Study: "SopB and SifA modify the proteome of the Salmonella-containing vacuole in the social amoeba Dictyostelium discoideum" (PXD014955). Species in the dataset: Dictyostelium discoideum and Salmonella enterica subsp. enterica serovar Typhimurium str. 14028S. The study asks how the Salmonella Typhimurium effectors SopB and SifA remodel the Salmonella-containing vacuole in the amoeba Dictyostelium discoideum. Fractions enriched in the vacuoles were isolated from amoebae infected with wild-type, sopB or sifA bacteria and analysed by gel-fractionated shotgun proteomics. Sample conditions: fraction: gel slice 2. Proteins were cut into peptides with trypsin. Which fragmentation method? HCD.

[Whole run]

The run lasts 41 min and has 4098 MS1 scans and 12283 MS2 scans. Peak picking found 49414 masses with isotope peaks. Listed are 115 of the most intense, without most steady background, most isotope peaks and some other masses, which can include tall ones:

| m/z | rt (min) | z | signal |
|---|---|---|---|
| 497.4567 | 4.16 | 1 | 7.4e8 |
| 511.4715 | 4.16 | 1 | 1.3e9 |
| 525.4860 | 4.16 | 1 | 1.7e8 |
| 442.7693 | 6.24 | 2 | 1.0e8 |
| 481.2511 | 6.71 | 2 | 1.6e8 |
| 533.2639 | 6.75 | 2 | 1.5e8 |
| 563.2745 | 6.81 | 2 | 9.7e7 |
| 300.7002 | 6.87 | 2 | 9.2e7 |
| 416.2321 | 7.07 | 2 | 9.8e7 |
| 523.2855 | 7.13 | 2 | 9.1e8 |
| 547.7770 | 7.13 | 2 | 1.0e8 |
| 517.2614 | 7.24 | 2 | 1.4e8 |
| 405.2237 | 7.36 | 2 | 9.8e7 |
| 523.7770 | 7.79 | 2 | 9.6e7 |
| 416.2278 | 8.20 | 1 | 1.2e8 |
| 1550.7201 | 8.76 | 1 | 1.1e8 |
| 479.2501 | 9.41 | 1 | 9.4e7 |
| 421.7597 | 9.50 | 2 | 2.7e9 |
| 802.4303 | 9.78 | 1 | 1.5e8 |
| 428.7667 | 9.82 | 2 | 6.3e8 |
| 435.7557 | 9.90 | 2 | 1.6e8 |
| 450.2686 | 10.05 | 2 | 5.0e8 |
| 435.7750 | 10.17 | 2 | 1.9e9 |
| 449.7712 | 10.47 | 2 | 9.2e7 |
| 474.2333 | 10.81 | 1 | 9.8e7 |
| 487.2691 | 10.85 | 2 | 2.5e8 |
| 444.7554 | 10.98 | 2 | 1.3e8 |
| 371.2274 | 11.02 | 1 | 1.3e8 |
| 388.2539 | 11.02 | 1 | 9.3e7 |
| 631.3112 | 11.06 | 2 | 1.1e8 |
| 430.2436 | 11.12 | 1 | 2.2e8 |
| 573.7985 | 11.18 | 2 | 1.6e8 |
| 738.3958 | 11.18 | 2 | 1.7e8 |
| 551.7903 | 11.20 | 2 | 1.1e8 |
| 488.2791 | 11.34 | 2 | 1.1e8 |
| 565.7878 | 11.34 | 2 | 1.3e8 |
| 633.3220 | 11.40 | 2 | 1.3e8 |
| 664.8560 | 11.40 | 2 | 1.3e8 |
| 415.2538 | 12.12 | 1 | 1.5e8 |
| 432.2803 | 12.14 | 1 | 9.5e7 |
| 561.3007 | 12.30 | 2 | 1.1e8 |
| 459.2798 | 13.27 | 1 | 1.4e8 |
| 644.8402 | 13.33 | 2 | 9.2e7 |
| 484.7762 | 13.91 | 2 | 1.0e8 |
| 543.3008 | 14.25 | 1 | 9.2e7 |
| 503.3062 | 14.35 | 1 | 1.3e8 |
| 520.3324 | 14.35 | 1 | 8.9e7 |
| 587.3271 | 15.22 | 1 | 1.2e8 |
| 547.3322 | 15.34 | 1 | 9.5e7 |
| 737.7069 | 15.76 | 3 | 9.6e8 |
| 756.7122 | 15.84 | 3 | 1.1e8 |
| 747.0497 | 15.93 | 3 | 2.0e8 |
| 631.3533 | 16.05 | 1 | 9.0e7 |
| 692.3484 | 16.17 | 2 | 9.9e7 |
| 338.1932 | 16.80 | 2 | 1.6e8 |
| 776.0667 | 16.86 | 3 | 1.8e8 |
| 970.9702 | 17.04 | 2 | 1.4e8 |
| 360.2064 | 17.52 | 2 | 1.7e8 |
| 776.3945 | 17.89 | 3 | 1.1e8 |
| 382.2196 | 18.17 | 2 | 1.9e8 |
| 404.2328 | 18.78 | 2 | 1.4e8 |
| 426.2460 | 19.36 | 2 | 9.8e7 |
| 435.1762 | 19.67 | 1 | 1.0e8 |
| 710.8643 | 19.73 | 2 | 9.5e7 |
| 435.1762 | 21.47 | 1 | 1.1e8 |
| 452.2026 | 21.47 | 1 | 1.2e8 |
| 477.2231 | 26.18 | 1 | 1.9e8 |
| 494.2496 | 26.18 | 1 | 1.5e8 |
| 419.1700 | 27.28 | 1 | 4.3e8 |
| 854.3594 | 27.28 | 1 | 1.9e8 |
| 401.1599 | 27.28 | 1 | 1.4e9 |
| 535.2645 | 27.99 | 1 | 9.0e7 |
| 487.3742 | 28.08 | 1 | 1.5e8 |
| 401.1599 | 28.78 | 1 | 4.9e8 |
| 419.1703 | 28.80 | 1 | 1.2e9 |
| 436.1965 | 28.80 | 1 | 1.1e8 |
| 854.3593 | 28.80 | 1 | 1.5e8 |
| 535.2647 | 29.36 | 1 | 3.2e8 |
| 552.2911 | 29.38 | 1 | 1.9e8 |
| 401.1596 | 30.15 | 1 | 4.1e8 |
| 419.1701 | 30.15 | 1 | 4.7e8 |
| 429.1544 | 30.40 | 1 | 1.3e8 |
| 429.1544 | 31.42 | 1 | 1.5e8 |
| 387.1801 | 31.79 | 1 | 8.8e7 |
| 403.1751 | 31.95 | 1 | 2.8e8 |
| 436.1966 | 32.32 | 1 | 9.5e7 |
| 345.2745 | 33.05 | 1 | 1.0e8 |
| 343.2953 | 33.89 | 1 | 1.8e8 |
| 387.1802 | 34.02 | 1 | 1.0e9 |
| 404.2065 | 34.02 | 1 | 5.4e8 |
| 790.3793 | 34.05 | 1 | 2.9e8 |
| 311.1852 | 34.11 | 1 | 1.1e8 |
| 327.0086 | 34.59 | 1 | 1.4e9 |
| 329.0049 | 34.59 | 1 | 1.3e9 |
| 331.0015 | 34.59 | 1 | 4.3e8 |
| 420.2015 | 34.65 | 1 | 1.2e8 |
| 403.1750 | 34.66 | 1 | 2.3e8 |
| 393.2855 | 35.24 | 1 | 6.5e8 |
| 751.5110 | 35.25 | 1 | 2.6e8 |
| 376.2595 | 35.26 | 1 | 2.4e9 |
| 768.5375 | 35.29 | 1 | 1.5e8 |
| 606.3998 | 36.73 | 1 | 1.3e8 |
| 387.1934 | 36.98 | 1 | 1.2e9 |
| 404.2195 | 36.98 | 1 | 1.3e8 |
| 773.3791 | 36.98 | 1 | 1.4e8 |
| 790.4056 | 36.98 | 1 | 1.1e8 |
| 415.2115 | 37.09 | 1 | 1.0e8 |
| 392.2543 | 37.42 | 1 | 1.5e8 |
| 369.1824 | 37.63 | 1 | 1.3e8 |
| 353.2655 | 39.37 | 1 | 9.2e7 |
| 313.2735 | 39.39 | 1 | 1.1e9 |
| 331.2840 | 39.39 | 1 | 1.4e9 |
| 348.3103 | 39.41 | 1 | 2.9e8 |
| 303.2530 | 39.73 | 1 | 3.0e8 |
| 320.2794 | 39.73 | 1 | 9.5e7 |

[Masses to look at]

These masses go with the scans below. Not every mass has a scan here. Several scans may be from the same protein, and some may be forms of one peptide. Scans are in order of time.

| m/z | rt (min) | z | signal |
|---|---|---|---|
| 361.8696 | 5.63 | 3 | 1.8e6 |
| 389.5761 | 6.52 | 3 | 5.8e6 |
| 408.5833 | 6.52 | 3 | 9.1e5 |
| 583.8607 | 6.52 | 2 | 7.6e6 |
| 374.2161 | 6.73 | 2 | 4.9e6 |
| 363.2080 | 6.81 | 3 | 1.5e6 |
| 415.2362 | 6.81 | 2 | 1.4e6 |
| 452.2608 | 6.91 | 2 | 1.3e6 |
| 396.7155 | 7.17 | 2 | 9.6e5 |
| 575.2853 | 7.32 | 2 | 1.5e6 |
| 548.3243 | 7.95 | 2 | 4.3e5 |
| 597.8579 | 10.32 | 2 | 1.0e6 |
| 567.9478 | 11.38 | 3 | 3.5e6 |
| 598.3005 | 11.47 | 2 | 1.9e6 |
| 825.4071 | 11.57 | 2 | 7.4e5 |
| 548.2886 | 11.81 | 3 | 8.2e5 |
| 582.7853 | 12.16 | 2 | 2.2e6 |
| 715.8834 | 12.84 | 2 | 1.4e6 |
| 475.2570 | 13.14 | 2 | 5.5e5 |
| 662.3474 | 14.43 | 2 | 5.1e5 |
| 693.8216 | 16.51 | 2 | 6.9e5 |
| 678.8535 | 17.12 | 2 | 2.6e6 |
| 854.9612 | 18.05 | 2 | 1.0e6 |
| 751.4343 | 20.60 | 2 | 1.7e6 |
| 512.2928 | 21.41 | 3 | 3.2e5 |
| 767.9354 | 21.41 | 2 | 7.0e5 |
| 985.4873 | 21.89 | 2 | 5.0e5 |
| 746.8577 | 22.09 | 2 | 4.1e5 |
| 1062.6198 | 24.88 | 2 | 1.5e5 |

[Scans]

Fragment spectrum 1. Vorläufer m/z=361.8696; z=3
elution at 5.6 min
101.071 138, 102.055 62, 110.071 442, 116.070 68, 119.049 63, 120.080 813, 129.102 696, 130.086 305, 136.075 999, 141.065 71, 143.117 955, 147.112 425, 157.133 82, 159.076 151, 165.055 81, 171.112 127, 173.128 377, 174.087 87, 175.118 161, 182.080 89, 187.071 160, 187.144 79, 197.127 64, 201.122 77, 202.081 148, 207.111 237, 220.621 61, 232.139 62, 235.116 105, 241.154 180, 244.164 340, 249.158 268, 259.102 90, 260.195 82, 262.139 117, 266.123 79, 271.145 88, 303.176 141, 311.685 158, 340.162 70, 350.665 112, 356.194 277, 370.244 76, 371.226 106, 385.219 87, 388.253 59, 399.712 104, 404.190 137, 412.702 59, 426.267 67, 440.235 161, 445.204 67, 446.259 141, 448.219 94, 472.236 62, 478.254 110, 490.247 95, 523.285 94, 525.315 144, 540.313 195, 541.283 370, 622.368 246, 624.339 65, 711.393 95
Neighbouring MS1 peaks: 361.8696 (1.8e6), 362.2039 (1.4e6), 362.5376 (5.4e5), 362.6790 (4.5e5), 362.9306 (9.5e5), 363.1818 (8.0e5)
Candidate: KGEFPHQLK (near certain)
Peak identities: immonium F (120.08); y1-H2O (129.10); immonium H (110.07); y1 (147.11); y1-NH3 (130.09); p-NH3³⁺ (356.19); y5 (622.37); y5²⁺ (311.69); y4 (525.32); y5-NH3²⁺ (303.18); immonium Q (101.07); b7-NH3²⁺ (404.19); y8²⁺ (478.25); y3-NH3 (371.23); b5-H2O²⁺ (271.15); y6²⁺ (385.22); y2 (260.20); y3-H2O (370.24); b6-NH3²⁺ (340.16); b4-NH3 (445.20); immonium E (102.06); y3 (388.25); b7²⁺ (412.70)

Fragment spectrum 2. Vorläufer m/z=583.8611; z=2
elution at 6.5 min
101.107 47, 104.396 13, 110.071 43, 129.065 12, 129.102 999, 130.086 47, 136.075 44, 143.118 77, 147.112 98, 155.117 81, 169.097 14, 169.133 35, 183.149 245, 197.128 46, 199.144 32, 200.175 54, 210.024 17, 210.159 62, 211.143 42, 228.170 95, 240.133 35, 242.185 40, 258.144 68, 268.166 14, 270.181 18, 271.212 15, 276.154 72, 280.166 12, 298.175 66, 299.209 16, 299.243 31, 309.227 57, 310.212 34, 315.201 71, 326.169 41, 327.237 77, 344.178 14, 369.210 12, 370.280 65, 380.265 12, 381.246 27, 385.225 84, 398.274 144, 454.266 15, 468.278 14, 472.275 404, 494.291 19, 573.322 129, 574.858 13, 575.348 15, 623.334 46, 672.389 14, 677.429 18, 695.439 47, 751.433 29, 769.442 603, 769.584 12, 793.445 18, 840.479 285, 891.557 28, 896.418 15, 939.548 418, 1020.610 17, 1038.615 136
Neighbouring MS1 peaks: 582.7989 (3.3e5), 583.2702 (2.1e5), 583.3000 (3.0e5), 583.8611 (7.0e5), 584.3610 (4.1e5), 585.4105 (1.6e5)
Candidate: KVVAPVTPVEK (near certain)
Peak identities: y1-H2O (129.10); y7 (769.44); y9 (939.55); y4 (472.28); y8 (840.48); b4 (398.27); y10 (1038.62); y5 (573.32); y1 (147.11); b2 (228.17); y7²⁺ (385.23); b3 (327.24); y2 (276.15); y2-H2O (258.14); internal-PVT (298.18); a4 (370.28); b2-H2O (210.16); b3-H2O (309.23); a2 (200.18); b7 (695.44); a1 (101.11); y1-NH3 (130.09); internal-PVTPVE (623.33); internal-PV (197.13); b2-NH3 (211.14); internal-PVE (326.17); internal-PV-CO (169.13); b3-NH3 (310.21); internal-VV (199.14); a3 (299.24); y7-H2O (751.43); b9 (891.56); b4-NH3 (381.25); internal-PVTPV (494.29); b7-H2O (677.43); internal-VVA (270.18); b10 (1020.61); p-NH3²⁺ (575.35); y4-H2O (454.27); internal-VAP (268.17); internal-AP (169.10); y6 (672.39); p-H2O²⁺ (574.86); b4-H2O (380.27); internal-PVT-H2O (280.17); internal-APVT (369.21)

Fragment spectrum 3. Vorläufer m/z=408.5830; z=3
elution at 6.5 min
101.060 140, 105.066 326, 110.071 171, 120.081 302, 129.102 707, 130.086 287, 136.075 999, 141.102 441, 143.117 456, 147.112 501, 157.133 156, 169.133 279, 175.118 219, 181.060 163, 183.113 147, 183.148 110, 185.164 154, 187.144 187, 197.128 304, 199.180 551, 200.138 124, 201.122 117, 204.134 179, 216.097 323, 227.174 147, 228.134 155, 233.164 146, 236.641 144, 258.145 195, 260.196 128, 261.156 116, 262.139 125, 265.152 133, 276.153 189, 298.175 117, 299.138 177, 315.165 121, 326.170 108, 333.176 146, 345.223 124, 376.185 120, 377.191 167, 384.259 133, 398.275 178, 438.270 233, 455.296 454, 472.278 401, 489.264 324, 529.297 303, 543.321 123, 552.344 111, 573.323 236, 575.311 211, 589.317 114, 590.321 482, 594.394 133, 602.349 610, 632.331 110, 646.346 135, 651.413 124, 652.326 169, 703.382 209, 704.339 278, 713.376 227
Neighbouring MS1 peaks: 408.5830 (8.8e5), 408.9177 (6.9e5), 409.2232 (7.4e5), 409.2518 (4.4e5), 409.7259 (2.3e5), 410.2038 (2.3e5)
Candidate: [Carbamidomethyl]-KVVAPVTPVEK (long shot); else K[Carbamidomethyl]VVAPVTPVEK (long shot)
Peak identities under the best match: y1-H2O (129.10); y1 (147.11); b4 (455.30); y4 (472.28); y1-NH3 (130.09); y5 (573.32); b4-NH3 (438.27); y2-H2O (258.15); y2 (276.15); y4²⁺ (236.64); b3 (384.26); b6 (651.41); b5 (552.34)

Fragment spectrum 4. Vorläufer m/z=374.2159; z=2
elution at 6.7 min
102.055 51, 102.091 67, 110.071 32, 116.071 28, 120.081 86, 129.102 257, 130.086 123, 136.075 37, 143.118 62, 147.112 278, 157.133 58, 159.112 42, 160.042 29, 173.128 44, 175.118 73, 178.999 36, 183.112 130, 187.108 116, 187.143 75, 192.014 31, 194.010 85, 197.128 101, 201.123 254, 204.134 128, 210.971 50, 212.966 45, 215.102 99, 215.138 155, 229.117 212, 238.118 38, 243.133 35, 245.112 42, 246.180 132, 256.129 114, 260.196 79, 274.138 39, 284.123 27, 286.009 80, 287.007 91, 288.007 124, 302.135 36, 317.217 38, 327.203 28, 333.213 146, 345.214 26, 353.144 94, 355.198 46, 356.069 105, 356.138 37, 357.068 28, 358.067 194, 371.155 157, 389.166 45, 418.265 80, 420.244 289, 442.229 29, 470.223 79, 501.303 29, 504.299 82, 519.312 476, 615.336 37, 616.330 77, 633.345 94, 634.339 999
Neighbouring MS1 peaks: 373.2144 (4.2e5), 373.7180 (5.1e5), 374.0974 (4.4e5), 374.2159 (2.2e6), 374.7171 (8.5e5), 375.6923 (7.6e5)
Candidate: IDVSSVK (very likely)
Peak identities: y6 (634.34); y5 (519.31); y4 (420.24); y1 (147.11); y1-H2O (129.10); a2 (201.12); b2 (229.12); y3 (333.21); y2 (246.18); y1-NH3 (130.09); internal-VS (187.11); internal-VSS-H2O (256.13); internal-DV (215.10); y6-H2O (616.33); internal-DVSS (389.17); internal-VS-CO (159.11); internal-VSS (274.14); internal-DVS (302.14); y5-H2O (501.30); internal-DVS-H2O (284.12)

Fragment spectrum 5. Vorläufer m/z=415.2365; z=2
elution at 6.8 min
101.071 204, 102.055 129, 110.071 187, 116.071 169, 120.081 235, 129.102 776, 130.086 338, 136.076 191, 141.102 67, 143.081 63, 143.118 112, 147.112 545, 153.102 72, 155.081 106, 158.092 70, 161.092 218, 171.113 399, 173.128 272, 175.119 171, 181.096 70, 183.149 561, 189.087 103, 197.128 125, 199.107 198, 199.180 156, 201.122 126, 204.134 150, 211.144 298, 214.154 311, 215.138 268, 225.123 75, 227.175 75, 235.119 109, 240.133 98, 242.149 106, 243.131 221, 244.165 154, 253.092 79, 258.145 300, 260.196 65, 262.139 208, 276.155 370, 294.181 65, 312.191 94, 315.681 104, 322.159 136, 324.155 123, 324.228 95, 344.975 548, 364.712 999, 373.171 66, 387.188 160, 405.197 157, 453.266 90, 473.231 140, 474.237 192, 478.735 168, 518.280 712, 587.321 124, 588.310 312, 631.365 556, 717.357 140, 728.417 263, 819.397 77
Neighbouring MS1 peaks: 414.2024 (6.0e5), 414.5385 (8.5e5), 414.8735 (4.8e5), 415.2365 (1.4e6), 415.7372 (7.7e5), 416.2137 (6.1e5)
Candidate: TPILEEK (near certain)
Peak identities: y6²⁺ (364.71); y1-H2O (129.10); y4 (518.28); y5 (631.37); y1 (147.11); a2 (171.11); y2 (276.16); y1-NH3 (130.09); y2-H2O (258.15); y6 (728.42); b2 (199.11); y3-H2O (387.19); y3 (405.20); immonium E (102.06); internal-PIL (324.23); b3 (312.19); internal-PILE (453.27); b2-H2O (181.10); b3-H2O (294.18)

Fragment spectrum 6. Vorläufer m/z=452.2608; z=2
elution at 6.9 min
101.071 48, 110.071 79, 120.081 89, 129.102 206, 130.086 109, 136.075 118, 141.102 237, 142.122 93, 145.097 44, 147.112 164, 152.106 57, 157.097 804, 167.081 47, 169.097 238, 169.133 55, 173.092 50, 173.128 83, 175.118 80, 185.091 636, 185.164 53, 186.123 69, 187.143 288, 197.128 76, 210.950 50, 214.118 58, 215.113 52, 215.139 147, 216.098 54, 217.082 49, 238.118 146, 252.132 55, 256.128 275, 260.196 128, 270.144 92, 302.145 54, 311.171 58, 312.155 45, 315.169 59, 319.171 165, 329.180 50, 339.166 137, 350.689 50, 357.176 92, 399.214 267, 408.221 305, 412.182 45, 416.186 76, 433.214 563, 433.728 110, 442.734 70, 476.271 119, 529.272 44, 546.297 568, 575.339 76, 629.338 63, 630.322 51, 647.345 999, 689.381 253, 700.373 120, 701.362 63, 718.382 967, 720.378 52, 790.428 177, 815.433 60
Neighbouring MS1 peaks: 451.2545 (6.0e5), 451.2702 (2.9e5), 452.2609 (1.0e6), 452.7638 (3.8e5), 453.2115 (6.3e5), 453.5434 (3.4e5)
Candidate: LTNVSEIK (near certain)
Peak identities: a2 (187.14); y6 (689.38); y1-H2O (129.10); y7 (790.43); y1 (147.11); b2 (215.14); y2 (260.20); y4 (476.27); y1-NH3 (130.09); y5 (575.34); b2-H2O (197.13); b3-H2O (311.17); b3 (329.18); b3-NH3 (312.16)

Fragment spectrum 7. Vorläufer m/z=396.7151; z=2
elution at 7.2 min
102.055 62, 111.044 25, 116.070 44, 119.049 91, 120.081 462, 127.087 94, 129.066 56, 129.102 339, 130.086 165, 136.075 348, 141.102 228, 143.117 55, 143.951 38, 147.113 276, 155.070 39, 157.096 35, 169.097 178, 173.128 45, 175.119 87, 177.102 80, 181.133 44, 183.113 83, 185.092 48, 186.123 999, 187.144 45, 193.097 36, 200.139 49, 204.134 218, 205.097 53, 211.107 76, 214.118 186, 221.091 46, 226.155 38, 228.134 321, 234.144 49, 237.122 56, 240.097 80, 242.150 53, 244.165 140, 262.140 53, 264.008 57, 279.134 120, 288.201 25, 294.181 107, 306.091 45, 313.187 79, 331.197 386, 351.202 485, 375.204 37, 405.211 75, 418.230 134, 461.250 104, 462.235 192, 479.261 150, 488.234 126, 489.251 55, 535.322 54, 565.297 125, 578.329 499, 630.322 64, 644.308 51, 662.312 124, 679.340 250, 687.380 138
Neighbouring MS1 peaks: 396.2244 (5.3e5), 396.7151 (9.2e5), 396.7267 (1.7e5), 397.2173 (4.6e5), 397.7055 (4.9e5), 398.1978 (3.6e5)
Candidate: INFSPSK (very likely); else LNFSPSK (long shot)
Peak identities under the best match: immonium F (120.08); y3 (331.20); y1-H2O (129.10); b2 (228.13); y1 (147.11); y6 (679.34); b4 (462.24); y1-NH3 (130.09); y4 (418.23); y5 (565.30); y6-NH3 (662.31); y3-H2O (313.19); b2-NH3 (211.11); a2 (200.14); y2 (234.14); b3 (375.20)

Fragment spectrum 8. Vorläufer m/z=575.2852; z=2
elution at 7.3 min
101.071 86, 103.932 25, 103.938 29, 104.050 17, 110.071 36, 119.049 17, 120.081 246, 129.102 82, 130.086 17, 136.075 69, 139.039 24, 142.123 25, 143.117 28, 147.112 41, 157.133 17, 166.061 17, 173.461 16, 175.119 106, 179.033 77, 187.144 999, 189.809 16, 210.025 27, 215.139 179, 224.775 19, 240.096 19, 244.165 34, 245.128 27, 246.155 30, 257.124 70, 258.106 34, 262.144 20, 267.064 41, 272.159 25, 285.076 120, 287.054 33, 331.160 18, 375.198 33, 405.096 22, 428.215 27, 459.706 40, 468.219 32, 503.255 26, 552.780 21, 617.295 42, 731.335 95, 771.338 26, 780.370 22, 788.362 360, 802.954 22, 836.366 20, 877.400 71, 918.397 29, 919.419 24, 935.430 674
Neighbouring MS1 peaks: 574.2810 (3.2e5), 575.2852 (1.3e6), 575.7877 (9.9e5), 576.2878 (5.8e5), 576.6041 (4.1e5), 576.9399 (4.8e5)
Candidate: TIFGNNQEAR (near certain)
Peak identities: a2 (187.14); y8 (935.43); y7 (788.36); immonium F (120.08); b2 (215.14); y1 (175.12); y6 (731.34); immonium Q (101.07); y5 (617.30); y8-NH3²⁺ (459.71); internal-QE (258.11); y3 (375.20); y8²⁺ (468.22); y2 (246.16); y8-NH3 (918.40); y4 (503.26); y7-NH3 (771.34); internal-QE-H2O (240.10)

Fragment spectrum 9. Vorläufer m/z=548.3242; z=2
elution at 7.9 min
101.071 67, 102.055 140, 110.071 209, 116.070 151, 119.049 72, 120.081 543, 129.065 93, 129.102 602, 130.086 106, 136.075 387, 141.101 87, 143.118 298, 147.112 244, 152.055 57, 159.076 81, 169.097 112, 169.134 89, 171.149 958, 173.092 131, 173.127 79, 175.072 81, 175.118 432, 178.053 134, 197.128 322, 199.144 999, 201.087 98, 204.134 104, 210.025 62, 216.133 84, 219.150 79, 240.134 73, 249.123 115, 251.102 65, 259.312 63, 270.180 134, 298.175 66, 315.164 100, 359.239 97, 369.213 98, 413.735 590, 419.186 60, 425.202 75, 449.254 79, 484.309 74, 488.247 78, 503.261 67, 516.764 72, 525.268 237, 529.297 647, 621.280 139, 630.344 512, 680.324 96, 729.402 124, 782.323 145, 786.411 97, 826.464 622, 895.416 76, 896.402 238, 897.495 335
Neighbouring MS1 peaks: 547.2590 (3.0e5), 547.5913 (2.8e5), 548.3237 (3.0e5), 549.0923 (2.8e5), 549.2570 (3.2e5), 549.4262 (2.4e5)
Candidate: VVAPVTPVE[Carbamidomethyl]K (likely)
Peak identities: b2 (199.14); a2 (171.15); y4 (529.30); y7 (826.46); y1-H2O (129.10); y7²⁺ (413.74); y5 (630.34); y8 (897.50); internal-PV (197.13); y1 (147.11); b3 (270.18); internal-AP (169.10); y1-NH3 (130.09); y2-H2O (315.16); internal-APVT (369.21); internal-PV-CO (169.13); internal-AP-CO (141.10); y8²⁺ (449.25); internal-PVT (298.18)

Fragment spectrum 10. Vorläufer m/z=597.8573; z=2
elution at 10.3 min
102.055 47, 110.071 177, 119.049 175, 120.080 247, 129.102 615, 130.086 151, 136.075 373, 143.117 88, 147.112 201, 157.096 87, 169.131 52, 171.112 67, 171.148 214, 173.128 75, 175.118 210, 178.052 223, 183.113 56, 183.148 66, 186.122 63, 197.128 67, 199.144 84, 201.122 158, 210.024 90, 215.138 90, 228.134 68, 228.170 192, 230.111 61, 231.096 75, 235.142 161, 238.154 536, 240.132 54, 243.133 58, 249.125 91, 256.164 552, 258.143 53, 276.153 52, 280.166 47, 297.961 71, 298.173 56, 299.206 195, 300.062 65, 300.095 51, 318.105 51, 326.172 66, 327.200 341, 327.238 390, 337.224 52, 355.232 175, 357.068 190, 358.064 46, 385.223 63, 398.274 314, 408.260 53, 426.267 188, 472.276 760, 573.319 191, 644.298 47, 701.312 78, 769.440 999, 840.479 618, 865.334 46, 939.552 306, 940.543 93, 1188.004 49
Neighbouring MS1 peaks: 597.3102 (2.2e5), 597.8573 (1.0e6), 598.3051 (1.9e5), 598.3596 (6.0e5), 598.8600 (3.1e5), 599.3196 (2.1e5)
Compared with scan 2, this peptide measures about 27.99 Da heavier. Recurring here: scan 2's y1, y2, y4, y5, y7, y7²⁺, y8 and y9. Shifted by that mass: scan 2's b2 to 256.16, b3 to 355.23, b4 to 426.27.
Candidate: [Formyl]-KVVAPVTPVEK (likely); else K[Formyl]VVAPVTPVEK (long shot)
Peak identities under the best match: y7 (769.44); y4 (472.28); y8 (840.48); a1 (129.10); b2 (256.16); b2-H2O (238.15); a3 (327.24); a4 (398.27); y9 (939.55); internal-VV-CO (171.15); y1 (147.11); a2 (228.17); y5 (573.32); b4 (426.27); b3 (355.23); internal-VT (201.12); y1-NH3 (130.09); internal-VA-CO (143.12); b1 (157.10); internal-VV (199.14); internal-VT-CO (173.13); internal-PV (197.13); internal-VA (171.11); internal-PVE (326.17); y7²⁺ (385.22); internal-VT-H2O (183.11); internal-PVT (298.17); y2-H2O (258.14); b4-H2O (408.26); internal-PV-CO (169.13); b3-H2O (337.22); y2 (276.15); internal-PVT-H2O (280.17); immonium E (102.06)

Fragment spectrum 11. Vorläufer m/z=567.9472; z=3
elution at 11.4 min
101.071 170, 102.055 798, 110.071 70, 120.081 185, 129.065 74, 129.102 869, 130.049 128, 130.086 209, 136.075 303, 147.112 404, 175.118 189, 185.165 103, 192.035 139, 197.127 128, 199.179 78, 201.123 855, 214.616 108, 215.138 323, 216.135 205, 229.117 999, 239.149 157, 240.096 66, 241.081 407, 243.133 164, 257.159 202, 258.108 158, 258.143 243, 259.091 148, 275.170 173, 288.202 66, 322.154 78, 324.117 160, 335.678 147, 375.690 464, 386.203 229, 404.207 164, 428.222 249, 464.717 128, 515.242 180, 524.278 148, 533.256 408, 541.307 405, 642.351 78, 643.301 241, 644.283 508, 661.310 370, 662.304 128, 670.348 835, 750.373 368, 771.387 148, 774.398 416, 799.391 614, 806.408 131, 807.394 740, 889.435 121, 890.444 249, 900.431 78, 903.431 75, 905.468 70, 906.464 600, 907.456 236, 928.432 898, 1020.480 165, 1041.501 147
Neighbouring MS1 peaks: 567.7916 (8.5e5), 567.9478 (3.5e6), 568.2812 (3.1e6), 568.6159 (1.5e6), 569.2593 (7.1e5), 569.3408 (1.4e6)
Candidate: VTGNDKGVC[Carbamidomethyl]TAEPTPR (long shot); else SISNISDNANYDFIK picked at isotope +1 (long shot)
Peak identities under the best match: b2 (201.12); y6 (670.35); immonium E (102.06); b3 (258.14); b8²⁺ (386.20); y1 (175.12); y6²⁺ (335.68)

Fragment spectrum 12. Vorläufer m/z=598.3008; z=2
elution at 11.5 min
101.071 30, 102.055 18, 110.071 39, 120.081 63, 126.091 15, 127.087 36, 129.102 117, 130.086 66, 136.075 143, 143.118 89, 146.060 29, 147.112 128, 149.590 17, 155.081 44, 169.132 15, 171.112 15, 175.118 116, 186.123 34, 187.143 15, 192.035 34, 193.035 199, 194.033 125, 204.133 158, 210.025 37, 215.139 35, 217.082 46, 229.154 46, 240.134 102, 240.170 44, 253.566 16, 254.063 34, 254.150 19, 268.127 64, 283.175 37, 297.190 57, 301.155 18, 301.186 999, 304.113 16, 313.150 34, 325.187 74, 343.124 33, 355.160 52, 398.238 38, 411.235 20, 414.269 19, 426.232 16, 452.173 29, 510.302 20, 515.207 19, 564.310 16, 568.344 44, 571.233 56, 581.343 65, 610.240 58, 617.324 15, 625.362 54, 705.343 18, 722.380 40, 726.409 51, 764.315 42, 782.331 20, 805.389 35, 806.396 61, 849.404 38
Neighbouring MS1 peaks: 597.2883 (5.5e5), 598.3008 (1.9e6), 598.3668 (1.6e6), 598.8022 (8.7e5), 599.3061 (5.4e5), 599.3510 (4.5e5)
Candidate: [Gln->pyro-Glu]-QGVSDTGPGIPGK (near certain)
Peak identities: y3 (301.19); y2 (204.13); y1 (147.11); y1-H2O (129.10); a3 (240.13); internal-GI-CO (143.12); internal-GPGI (325.19); y1-NH3 (130.09); b3 (268.13); b7-H2O (610.24); b6 (571.23); y7 (625.36); b4 (355.16); y8 (726.41); internal-DT (217.08); y6 (568.34); internal-GP (155.08); b9-H2O (764.32); y3-H2O (283.18); internal-GP-CO (127.09); internal-TGPG (313.15); y2-H2O (186.12); immonium Q (101.07); b5-H2O (452.17); b9 (782.33); y4 (414.27); internal-SDT (304.11); internal-GI (171.11)

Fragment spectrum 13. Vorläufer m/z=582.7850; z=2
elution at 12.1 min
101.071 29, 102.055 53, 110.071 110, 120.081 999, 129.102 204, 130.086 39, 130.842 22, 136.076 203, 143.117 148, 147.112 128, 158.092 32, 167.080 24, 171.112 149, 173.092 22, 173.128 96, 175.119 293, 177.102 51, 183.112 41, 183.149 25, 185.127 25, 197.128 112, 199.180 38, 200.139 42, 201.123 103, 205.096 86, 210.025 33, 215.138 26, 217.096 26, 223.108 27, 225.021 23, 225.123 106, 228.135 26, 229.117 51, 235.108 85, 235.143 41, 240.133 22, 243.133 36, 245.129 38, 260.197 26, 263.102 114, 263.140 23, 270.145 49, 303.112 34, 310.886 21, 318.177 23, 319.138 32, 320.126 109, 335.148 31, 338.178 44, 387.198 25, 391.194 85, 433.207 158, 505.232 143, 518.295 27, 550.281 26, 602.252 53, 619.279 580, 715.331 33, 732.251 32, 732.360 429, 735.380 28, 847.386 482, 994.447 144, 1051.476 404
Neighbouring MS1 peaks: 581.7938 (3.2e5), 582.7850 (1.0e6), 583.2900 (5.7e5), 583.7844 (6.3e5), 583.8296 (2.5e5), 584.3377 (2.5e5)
Candidate: LGFDINNTDR (near certain)
Peak identities: immonium F (120.08); y5 (619.28); y7 (847.39); y6 (732.36); y9 (1051.48); y1 (175.12); b4 (433.21); b2 (171.11); a2 (143.12); y8 (994.45); y4 (505.23); internal-FD (263.10); internal-DI-CO (201.12); internal-GF (205.10); internal-FD-CO (235.11); y3 (391.19); y5-NH3 (602.25); internal-DI (229.12); internal-GF-CO (177.10); internal-IN-CO (200.14); y6-NH3 (715.33); y1-NH3 (158.09); internal-IN (228.14); b3 (318.18)

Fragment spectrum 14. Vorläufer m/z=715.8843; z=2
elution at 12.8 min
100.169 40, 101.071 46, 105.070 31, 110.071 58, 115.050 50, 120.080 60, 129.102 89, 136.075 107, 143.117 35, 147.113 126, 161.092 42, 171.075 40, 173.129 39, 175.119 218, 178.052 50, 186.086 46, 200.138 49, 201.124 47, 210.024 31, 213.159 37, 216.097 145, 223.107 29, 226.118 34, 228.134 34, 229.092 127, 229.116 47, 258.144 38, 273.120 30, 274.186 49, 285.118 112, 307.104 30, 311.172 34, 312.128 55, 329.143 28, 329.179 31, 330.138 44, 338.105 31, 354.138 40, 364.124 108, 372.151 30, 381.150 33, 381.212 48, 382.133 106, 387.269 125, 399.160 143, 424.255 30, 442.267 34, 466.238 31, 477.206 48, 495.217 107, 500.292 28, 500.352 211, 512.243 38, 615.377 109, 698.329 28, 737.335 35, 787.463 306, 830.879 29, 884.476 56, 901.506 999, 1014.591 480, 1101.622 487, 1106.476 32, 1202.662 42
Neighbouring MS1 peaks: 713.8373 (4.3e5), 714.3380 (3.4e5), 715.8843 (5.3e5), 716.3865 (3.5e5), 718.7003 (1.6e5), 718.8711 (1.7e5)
Candidate: GGNTSINATDIIVR (near certain)
Peak identities: y8 (901.51); y10 (1101.62); y9 (1014.59); y7 (787.46); y1 (175.12); y4 (500.35); internal-NT (216.10); b5-H2O (399.16); b3 (229.09); y3 (387.27); y5 (615.38); y8-NH3 (884.48); b4-H2O (312.13); b2 (115.05); y2 (274.19); internal-IN-CO (200.14); internal-SI (201.12); internal-DI (229.12); internal-NA (186.09); b4 (330.14); y11 (1202.66); internal-SI-CO (173.13); b6-H2O (512.24); internal-IV (213.16); internal-IN (228.13); internal-GNT (273.12)

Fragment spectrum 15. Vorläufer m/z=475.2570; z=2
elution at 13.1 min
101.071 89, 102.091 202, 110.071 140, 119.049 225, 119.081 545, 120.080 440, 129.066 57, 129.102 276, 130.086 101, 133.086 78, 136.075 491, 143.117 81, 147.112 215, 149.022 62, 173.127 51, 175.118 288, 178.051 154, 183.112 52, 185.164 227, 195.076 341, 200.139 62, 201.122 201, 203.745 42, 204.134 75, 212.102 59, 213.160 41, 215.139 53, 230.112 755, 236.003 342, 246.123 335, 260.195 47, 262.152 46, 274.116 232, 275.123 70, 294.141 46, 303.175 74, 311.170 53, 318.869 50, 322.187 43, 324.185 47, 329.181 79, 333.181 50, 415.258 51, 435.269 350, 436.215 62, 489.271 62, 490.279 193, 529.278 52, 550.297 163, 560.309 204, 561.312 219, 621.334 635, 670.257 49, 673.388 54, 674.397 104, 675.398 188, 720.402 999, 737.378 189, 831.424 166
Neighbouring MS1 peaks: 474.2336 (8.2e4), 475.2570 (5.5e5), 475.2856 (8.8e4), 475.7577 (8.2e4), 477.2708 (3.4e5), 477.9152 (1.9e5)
Candidate: TQVADLFR (near certain)
Peak identities: y6 (720.40); b2 (230.11); y5 (621.33); immonium F (120.08); y3 (435.27); y1 (175.12); y7-NH3 (831.42); y4 (550.30); immonium Q (101.07); b3 (329.18); b2-H2O (212.10); y5²⁺ (311.17); y2 (322.19)

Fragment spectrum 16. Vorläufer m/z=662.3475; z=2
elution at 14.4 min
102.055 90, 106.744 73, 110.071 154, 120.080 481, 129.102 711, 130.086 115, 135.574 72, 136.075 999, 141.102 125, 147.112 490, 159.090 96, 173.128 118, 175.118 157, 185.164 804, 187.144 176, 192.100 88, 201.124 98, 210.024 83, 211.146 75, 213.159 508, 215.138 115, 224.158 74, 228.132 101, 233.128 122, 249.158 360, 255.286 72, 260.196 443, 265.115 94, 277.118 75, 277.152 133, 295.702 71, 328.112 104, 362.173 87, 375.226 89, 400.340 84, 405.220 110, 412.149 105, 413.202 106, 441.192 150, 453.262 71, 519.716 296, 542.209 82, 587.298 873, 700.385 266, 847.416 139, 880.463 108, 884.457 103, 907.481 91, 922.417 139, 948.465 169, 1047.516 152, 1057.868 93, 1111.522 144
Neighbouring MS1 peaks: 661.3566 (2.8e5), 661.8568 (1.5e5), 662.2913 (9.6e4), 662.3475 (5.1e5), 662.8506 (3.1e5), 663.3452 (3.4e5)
Candidate: VLYTM[Oxidation]IPDDIK (near certain)
Peak identities: immonium Y (136.08); y5 (587.30); a2 (185.16); y1-H2O (129.10); b2 (213.16); y1 (147.11); y2 (260.20); internal-LY-CO (249.16); y6 (700.39); y8 (948.47); internal-IPDD (441.19); y9 (1111.52); y7 (847.42); internal-LY (277.15); y1-NH3 (130.09); internal-YTM[Oxidation] (412.15); internal-PDD (328.11); internal-YT (265.12); y3 (375.23); internal-TM[Oxidation]I (362.17)

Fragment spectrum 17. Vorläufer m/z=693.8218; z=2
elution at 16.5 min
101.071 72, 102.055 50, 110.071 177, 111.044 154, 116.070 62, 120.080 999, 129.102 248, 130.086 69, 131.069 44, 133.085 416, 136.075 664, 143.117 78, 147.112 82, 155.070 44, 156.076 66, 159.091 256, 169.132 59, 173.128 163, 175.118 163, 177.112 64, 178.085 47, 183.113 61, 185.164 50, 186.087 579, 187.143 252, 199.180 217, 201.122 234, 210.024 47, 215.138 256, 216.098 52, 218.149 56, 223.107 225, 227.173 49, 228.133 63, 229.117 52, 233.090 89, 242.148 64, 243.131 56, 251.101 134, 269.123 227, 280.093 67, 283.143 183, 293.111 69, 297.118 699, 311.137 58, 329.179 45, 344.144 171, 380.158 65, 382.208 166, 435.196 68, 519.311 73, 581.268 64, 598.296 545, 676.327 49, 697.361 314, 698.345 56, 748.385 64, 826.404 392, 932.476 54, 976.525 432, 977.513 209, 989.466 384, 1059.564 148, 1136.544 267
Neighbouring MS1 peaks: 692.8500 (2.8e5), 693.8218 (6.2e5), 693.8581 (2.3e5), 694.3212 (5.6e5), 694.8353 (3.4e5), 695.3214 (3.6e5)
Candidate: YSFYEVPYYR (near certain)
Peak identities: immonium F (120.08); immonium Y (136.08); y4 (598.30); y6 (826.40); y7 (989.47); y5 (697.36); y8 (1136.54); a2 (223.11); y1 (175.12); b2 (251.10); b2-H2O (233.09); b3-H2O (380.16); y4-NH3 (581.27); immonium E (102.06)

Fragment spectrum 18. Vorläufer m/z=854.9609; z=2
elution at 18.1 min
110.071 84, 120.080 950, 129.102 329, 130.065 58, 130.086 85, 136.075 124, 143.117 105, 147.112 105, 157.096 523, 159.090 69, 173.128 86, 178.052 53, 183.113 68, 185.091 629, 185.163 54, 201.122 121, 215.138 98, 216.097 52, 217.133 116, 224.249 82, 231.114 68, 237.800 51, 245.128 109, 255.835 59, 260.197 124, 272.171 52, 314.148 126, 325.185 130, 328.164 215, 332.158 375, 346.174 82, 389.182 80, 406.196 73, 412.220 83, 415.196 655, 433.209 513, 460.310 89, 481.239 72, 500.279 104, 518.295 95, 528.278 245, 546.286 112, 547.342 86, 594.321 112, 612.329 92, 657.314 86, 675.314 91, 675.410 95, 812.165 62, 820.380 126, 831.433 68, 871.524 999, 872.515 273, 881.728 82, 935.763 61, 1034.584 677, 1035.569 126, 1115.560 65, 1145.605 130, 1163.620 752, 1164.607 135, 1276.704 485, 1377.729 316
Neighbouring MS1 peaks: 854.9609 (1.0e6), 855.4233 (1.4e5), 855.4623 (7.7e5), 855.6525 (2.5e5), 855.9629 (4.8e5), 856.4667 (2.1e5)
Candidate: SPFTIEYPVQSSIIK (near certain)
Peak identities: y8 (871.52); immonium F (120.08); y10 (1163.62); y9 (1034.58); b4-H2O (415.20); b2 (185.09); a2 (157.10); b4 (433.21); y11 (1276.70); b3 (332.16); y1-H2O (129.10); y12 (1377.73); b5-H2O (528.28); internal-PFT-H2O (328.16); internal-PVQ (325.19); y10-H2O (1145.61); b7-H2O (820.38); b3-H2O (314.15); y2 (260.20); immonium Y (136.08); internal-SI (201.12); internal-PF-CO (217.13); b5 (546.29); internal-PF (245.13); y1 (147.11); internal-TI (215.14); a5 (518.30); y6 (675.41); internal-PVQSSI (612.33); y4 (460.31); b6-H2O (657.31); y5 (547.34); internal-SI-CO (173.13); y1-NH3 (130.09); internal-PVQS (412.22); internal-PFT (346.17); internal-IEY (406.20); internal-SI-H2O (183.11); internal-QS (216.10)

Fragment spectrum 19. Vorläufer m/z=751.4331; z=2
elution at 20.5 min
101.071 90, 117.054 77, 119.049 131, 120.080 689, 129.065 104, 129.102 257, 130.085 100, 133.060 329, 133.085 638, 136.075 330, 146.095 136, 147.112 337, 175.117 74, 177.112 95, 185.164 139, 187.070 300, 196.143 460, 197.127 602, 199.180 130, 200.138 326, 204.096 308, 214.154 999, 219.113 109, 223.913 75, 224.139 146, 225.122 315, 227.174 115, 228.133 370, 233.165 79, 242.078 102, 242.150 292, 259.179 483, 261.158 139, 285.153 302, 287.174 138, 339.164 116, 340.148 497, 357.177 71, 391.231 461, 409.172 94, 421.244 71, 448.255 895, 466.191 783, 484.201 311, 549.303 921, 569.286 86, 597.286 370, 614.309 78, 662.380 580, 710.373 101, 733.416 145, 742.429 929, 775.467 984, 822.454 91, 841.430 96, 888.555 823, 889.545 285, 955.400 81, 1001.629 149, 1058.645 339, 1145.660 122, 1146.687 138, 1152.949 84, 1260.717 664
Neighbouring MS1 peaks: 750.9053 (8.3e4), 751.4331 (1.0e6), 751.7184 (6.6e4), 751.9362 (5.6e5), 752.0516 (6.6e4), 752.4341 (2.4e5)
Candidate: QLDSGLILITGPFK (near certain)
Peak identities: a2 (214.15); y7 (775.47); p-H2O²⁺ (742.43); y5 (549.30); y4 (448.26); y8 (888.56); immonium F (120.08); y12 (1260.72); y6 (662.38); b3-NH3 (340.15); y3 (391.23); b6-NH3 (597.29); y10 (1058.65); y1 (147.11); b2-NH3 (225.12); b5-NH3 (484.20); b2 (242.15); y1-H2O (129.10); y9 (1001.63); b2-H2O (224.14); internal-LI-CO (199.18); b3-H2O (339.16); internal-LI (227.17); b7-NH3 (710.37); y1-NH3 (130.09); a1 (101.07); b6 (614.31); b3 (357.18)

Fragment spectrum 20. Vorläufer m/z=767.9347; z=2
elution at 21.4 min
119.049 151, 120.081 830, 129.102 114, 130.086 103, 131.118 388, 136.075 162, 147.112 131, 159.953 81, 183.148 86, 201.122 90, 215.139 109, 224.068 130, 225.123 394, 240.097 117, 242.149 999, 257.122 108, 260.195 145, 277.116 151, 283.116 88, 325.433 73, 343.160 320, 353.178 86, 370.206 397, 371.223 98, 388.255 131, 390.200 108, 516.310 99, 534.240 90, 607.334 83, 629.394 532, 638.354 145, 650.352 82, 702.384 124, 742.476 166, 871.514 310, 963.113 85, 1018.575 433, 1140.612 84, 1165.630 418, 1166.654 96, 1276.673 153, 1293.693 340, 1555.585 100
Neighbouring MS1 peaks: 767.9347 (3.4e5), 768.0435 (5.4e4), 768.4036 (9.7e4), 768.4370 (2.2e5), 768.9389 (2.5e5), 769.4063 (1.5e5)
Candidate: IQQFFEILQQIK (near certain)
Peak identities: b2 (242.15); immonium F (120.08); y5 (629.39); y8 (1018.58); b3 (370.21); b2-NH3 (225.12); y7 (871.51); y6 (742.48); y10-NH3 (1276.67); internal-FE (277.12); y10-H2O²⁺ (638.35); y2 (260.20); y1 (147.11); y3 (388.26); y11-H2O²⁺ (702.38); y1-H2O (129.10); internal-QQ (257.12); internal-FEI (390.20); y1-NH3 (130.09); y4 (516.31); y3-NH3 (371.22); b3-NH3 (353.18)

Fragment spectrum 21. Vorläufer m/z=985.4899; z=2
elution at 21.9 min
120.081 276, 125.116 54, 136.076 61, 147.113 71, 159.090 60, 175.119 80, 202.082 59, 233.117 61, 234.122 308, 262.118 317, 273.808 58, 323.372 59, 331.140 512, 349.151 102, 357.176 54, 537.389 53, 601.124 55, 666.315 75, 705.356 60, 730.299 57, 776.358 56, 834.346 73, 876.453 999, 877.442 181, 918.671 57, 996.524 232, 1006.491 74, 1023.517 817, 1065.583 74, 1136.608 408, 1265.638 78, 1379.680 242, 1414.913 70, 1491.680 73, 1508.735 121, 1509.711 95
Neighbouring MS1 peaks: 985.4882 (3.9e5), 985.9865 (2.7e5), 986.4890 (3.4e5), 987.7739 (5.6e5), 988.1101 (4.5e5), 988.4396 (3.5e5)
Candidate: NFSIENEIFPINTFER (near certain)
Peak identities: y7 (876.45); y8 (1023.52); b3-H2O (331.14); y9 (1136.61); b2 (262.12); a2 (234.12); immonium F (120.08); y11 (1379.68); y12 (1508.74); b3 (349.15); y1 (175.12); y10 (1265.64); y5 (666.32); y8-NH3 (1006.49); internal-IEN (357.18)

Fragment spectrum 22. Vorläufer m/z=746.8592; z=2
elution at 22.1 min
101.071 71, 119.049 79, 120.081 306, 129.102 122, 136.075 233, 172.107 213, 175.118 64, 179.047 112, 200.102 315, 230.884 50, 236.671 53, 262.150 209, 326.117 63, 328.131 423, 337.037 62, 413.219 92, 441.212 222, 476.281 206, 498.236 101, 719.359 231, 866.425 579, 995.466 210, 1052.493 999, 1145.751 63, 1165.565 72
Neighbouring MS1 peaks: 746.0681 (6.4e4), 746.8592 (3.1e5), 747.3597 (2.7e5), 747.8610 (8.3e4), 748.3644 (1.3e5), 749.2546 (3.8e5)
Candidate: C[Pyro-carbamidomethyl]LALGEFNETISR (likely)
Peak identities: y9 (1052.49); y7 (866.43); b3 (328.13); immonium F (120.08); y6 (719.36); b4 (441.21); y8 (995.47); y2 (262.15); y4 (476.28); b5 (498.24); a4 (413.22); y10 (1165.57); y1 (175.12)

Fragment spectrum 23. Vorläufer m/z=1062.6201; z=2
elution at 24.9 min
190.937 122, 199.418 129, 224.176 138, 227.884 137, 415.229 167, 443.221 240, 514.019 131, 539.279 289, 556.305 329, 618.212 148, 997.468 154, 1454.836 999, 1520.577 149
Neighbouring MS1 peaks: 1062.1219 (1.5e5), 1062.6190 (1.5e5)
Candidate: ITNNLIPITIEQLTLGEIK picked at isotope +1 (toss-up)
Peak identities: y13 (1454.84); b5 (556.31); b5-NH3 (539.28); b4 (443.22); a4 (415.23)

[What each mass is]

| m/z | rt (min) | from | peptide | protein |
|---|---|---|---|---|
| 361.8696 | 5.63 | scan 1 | KGEFPHQLK | rpl6 |
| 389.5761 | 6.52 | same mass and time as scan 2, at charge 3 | KVVAPVTPVEK | rpl6 |
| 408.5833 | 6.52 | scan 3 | [Carbamidomethyl]-KVVAPVTPVEK (only a guess) | rpl6, if the peptide is right |
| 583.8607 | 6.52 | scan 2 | KVVAPVTPVEK | rpl6 |
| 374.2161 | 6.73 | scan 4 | IDVSSVK | rpl6 |
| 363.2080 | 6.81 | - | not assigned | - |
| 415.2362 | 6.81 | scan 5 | TPILEEK | PH domain-containing protein (Q86L43) |
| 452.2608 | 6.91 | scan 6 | LTNVSEIK | Uncharacterized protein (Q54S71) |
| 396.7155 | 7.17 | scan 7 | INFSPSK | PH domain-containing protein (Q86L43) |
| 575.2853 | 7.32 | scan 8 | TIFGNNQEAR | PH domain-containing protein (Q86L43) |
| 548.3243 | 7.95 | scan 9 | VVAPVTPVE[Carbamidomethyl]K (uncertain) | rpl6, if the peptide is right |
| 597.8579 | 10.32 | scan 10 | [Formyl]-KVVAPVTPVEK (site uncertain) | rpl6 |
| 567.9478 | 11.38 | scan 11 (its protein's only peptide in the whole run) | VTGNDKGVC[Carbamidomethyl]TAEPTPR (only a guess) | Uncharacterized protein (A0A7Z1TDM1), if the peptide is right (rests on one peptide) |
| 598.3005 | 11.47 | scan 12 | [Gln->pyro-Glu]-QGVSDTGPGIPGK | PH domain-containing protein (Q86L43) |
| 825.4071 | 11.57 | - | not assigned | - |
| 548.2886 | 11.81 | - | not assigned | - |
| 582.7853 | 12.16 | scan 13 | LGFDINNTDR | PH domain-containing protein (Q86L43) |
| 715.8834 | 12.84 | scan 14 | GGNTSINATDIIVR | PH domain-containing protein (Q86L43) |
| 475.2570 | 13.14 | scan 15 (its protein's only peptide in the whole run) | TQVADLFR | THH1/TOM1/TOM3 domain-containing protein (Q54WK9) (rests on one peptide) |
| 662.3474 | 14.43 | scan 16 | VLYTM[Oxidation]IPDDIK | Uncharacterized protein (Q54S71) |
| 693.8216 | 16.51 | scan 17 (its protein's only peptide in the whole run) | YSFYEVPYYR | yipf1 (rests on one peptide) |
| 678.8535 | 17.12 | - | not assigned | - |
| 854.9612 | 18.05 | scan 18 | SPFTIEYPVQSSIIK | PH domain-containing protein (Q86L43) |
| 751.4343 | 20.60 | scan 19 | QLDSGLILITGPFK | rpl6 |
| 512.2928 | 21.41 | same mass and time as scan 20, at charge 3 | IQQFFEILQQIK | PH domain-containing protein (Q86L43) |
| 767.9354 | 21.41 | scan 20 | IQQFFEILQQIK | PH domain-containing protein (Q86L43) |
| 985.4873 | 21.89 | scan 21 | NFSIENEIFPINTFER | PH domain-containing protein (Q86L43) |
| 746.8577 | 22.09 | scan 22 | C[Pyro-carbamidomethyl]LALGEFNETISR (uncertain) | Uncharacterized protein (Q54S71), if the peptide is right |
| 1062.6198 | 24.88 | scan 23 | ITNNLIPITIEQLTLGEIK picked at isotope +1 (uncertain) | Uncharacterized protein (Q54S71), if the peptide is right |

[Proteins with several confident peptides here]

- Scans 1, 2, 4, 10 and 19: 4 peptides of Large ribosomal subunit protein eL6 (rpl6, Q54D63). These scans cover residues 39-49, 114-127, 148-154 and 227-235 of its 236 residues. Scans 3 and 9 may belong here too.
- Scans 5, 7, 8, 12, 13, 14, 18, 20 and 21: 9 peptides of PH domain-containing protein (DDB_G0272765, Q86L43). These scans cover residues 177-189, 406-420, 473-486, 676-691, 805-811, 823-834, 1024-1030, 1412-1421 and 1433-1442 of its 1709 residues.
- Scans 6 and 16: 2 peptides of Uncharacterized protein (DDB_G0282639, Q54S71). These scans cover residues 373-380 and 1741-1751 of its 2364 residues. Scans 22 and 23 may belong here too.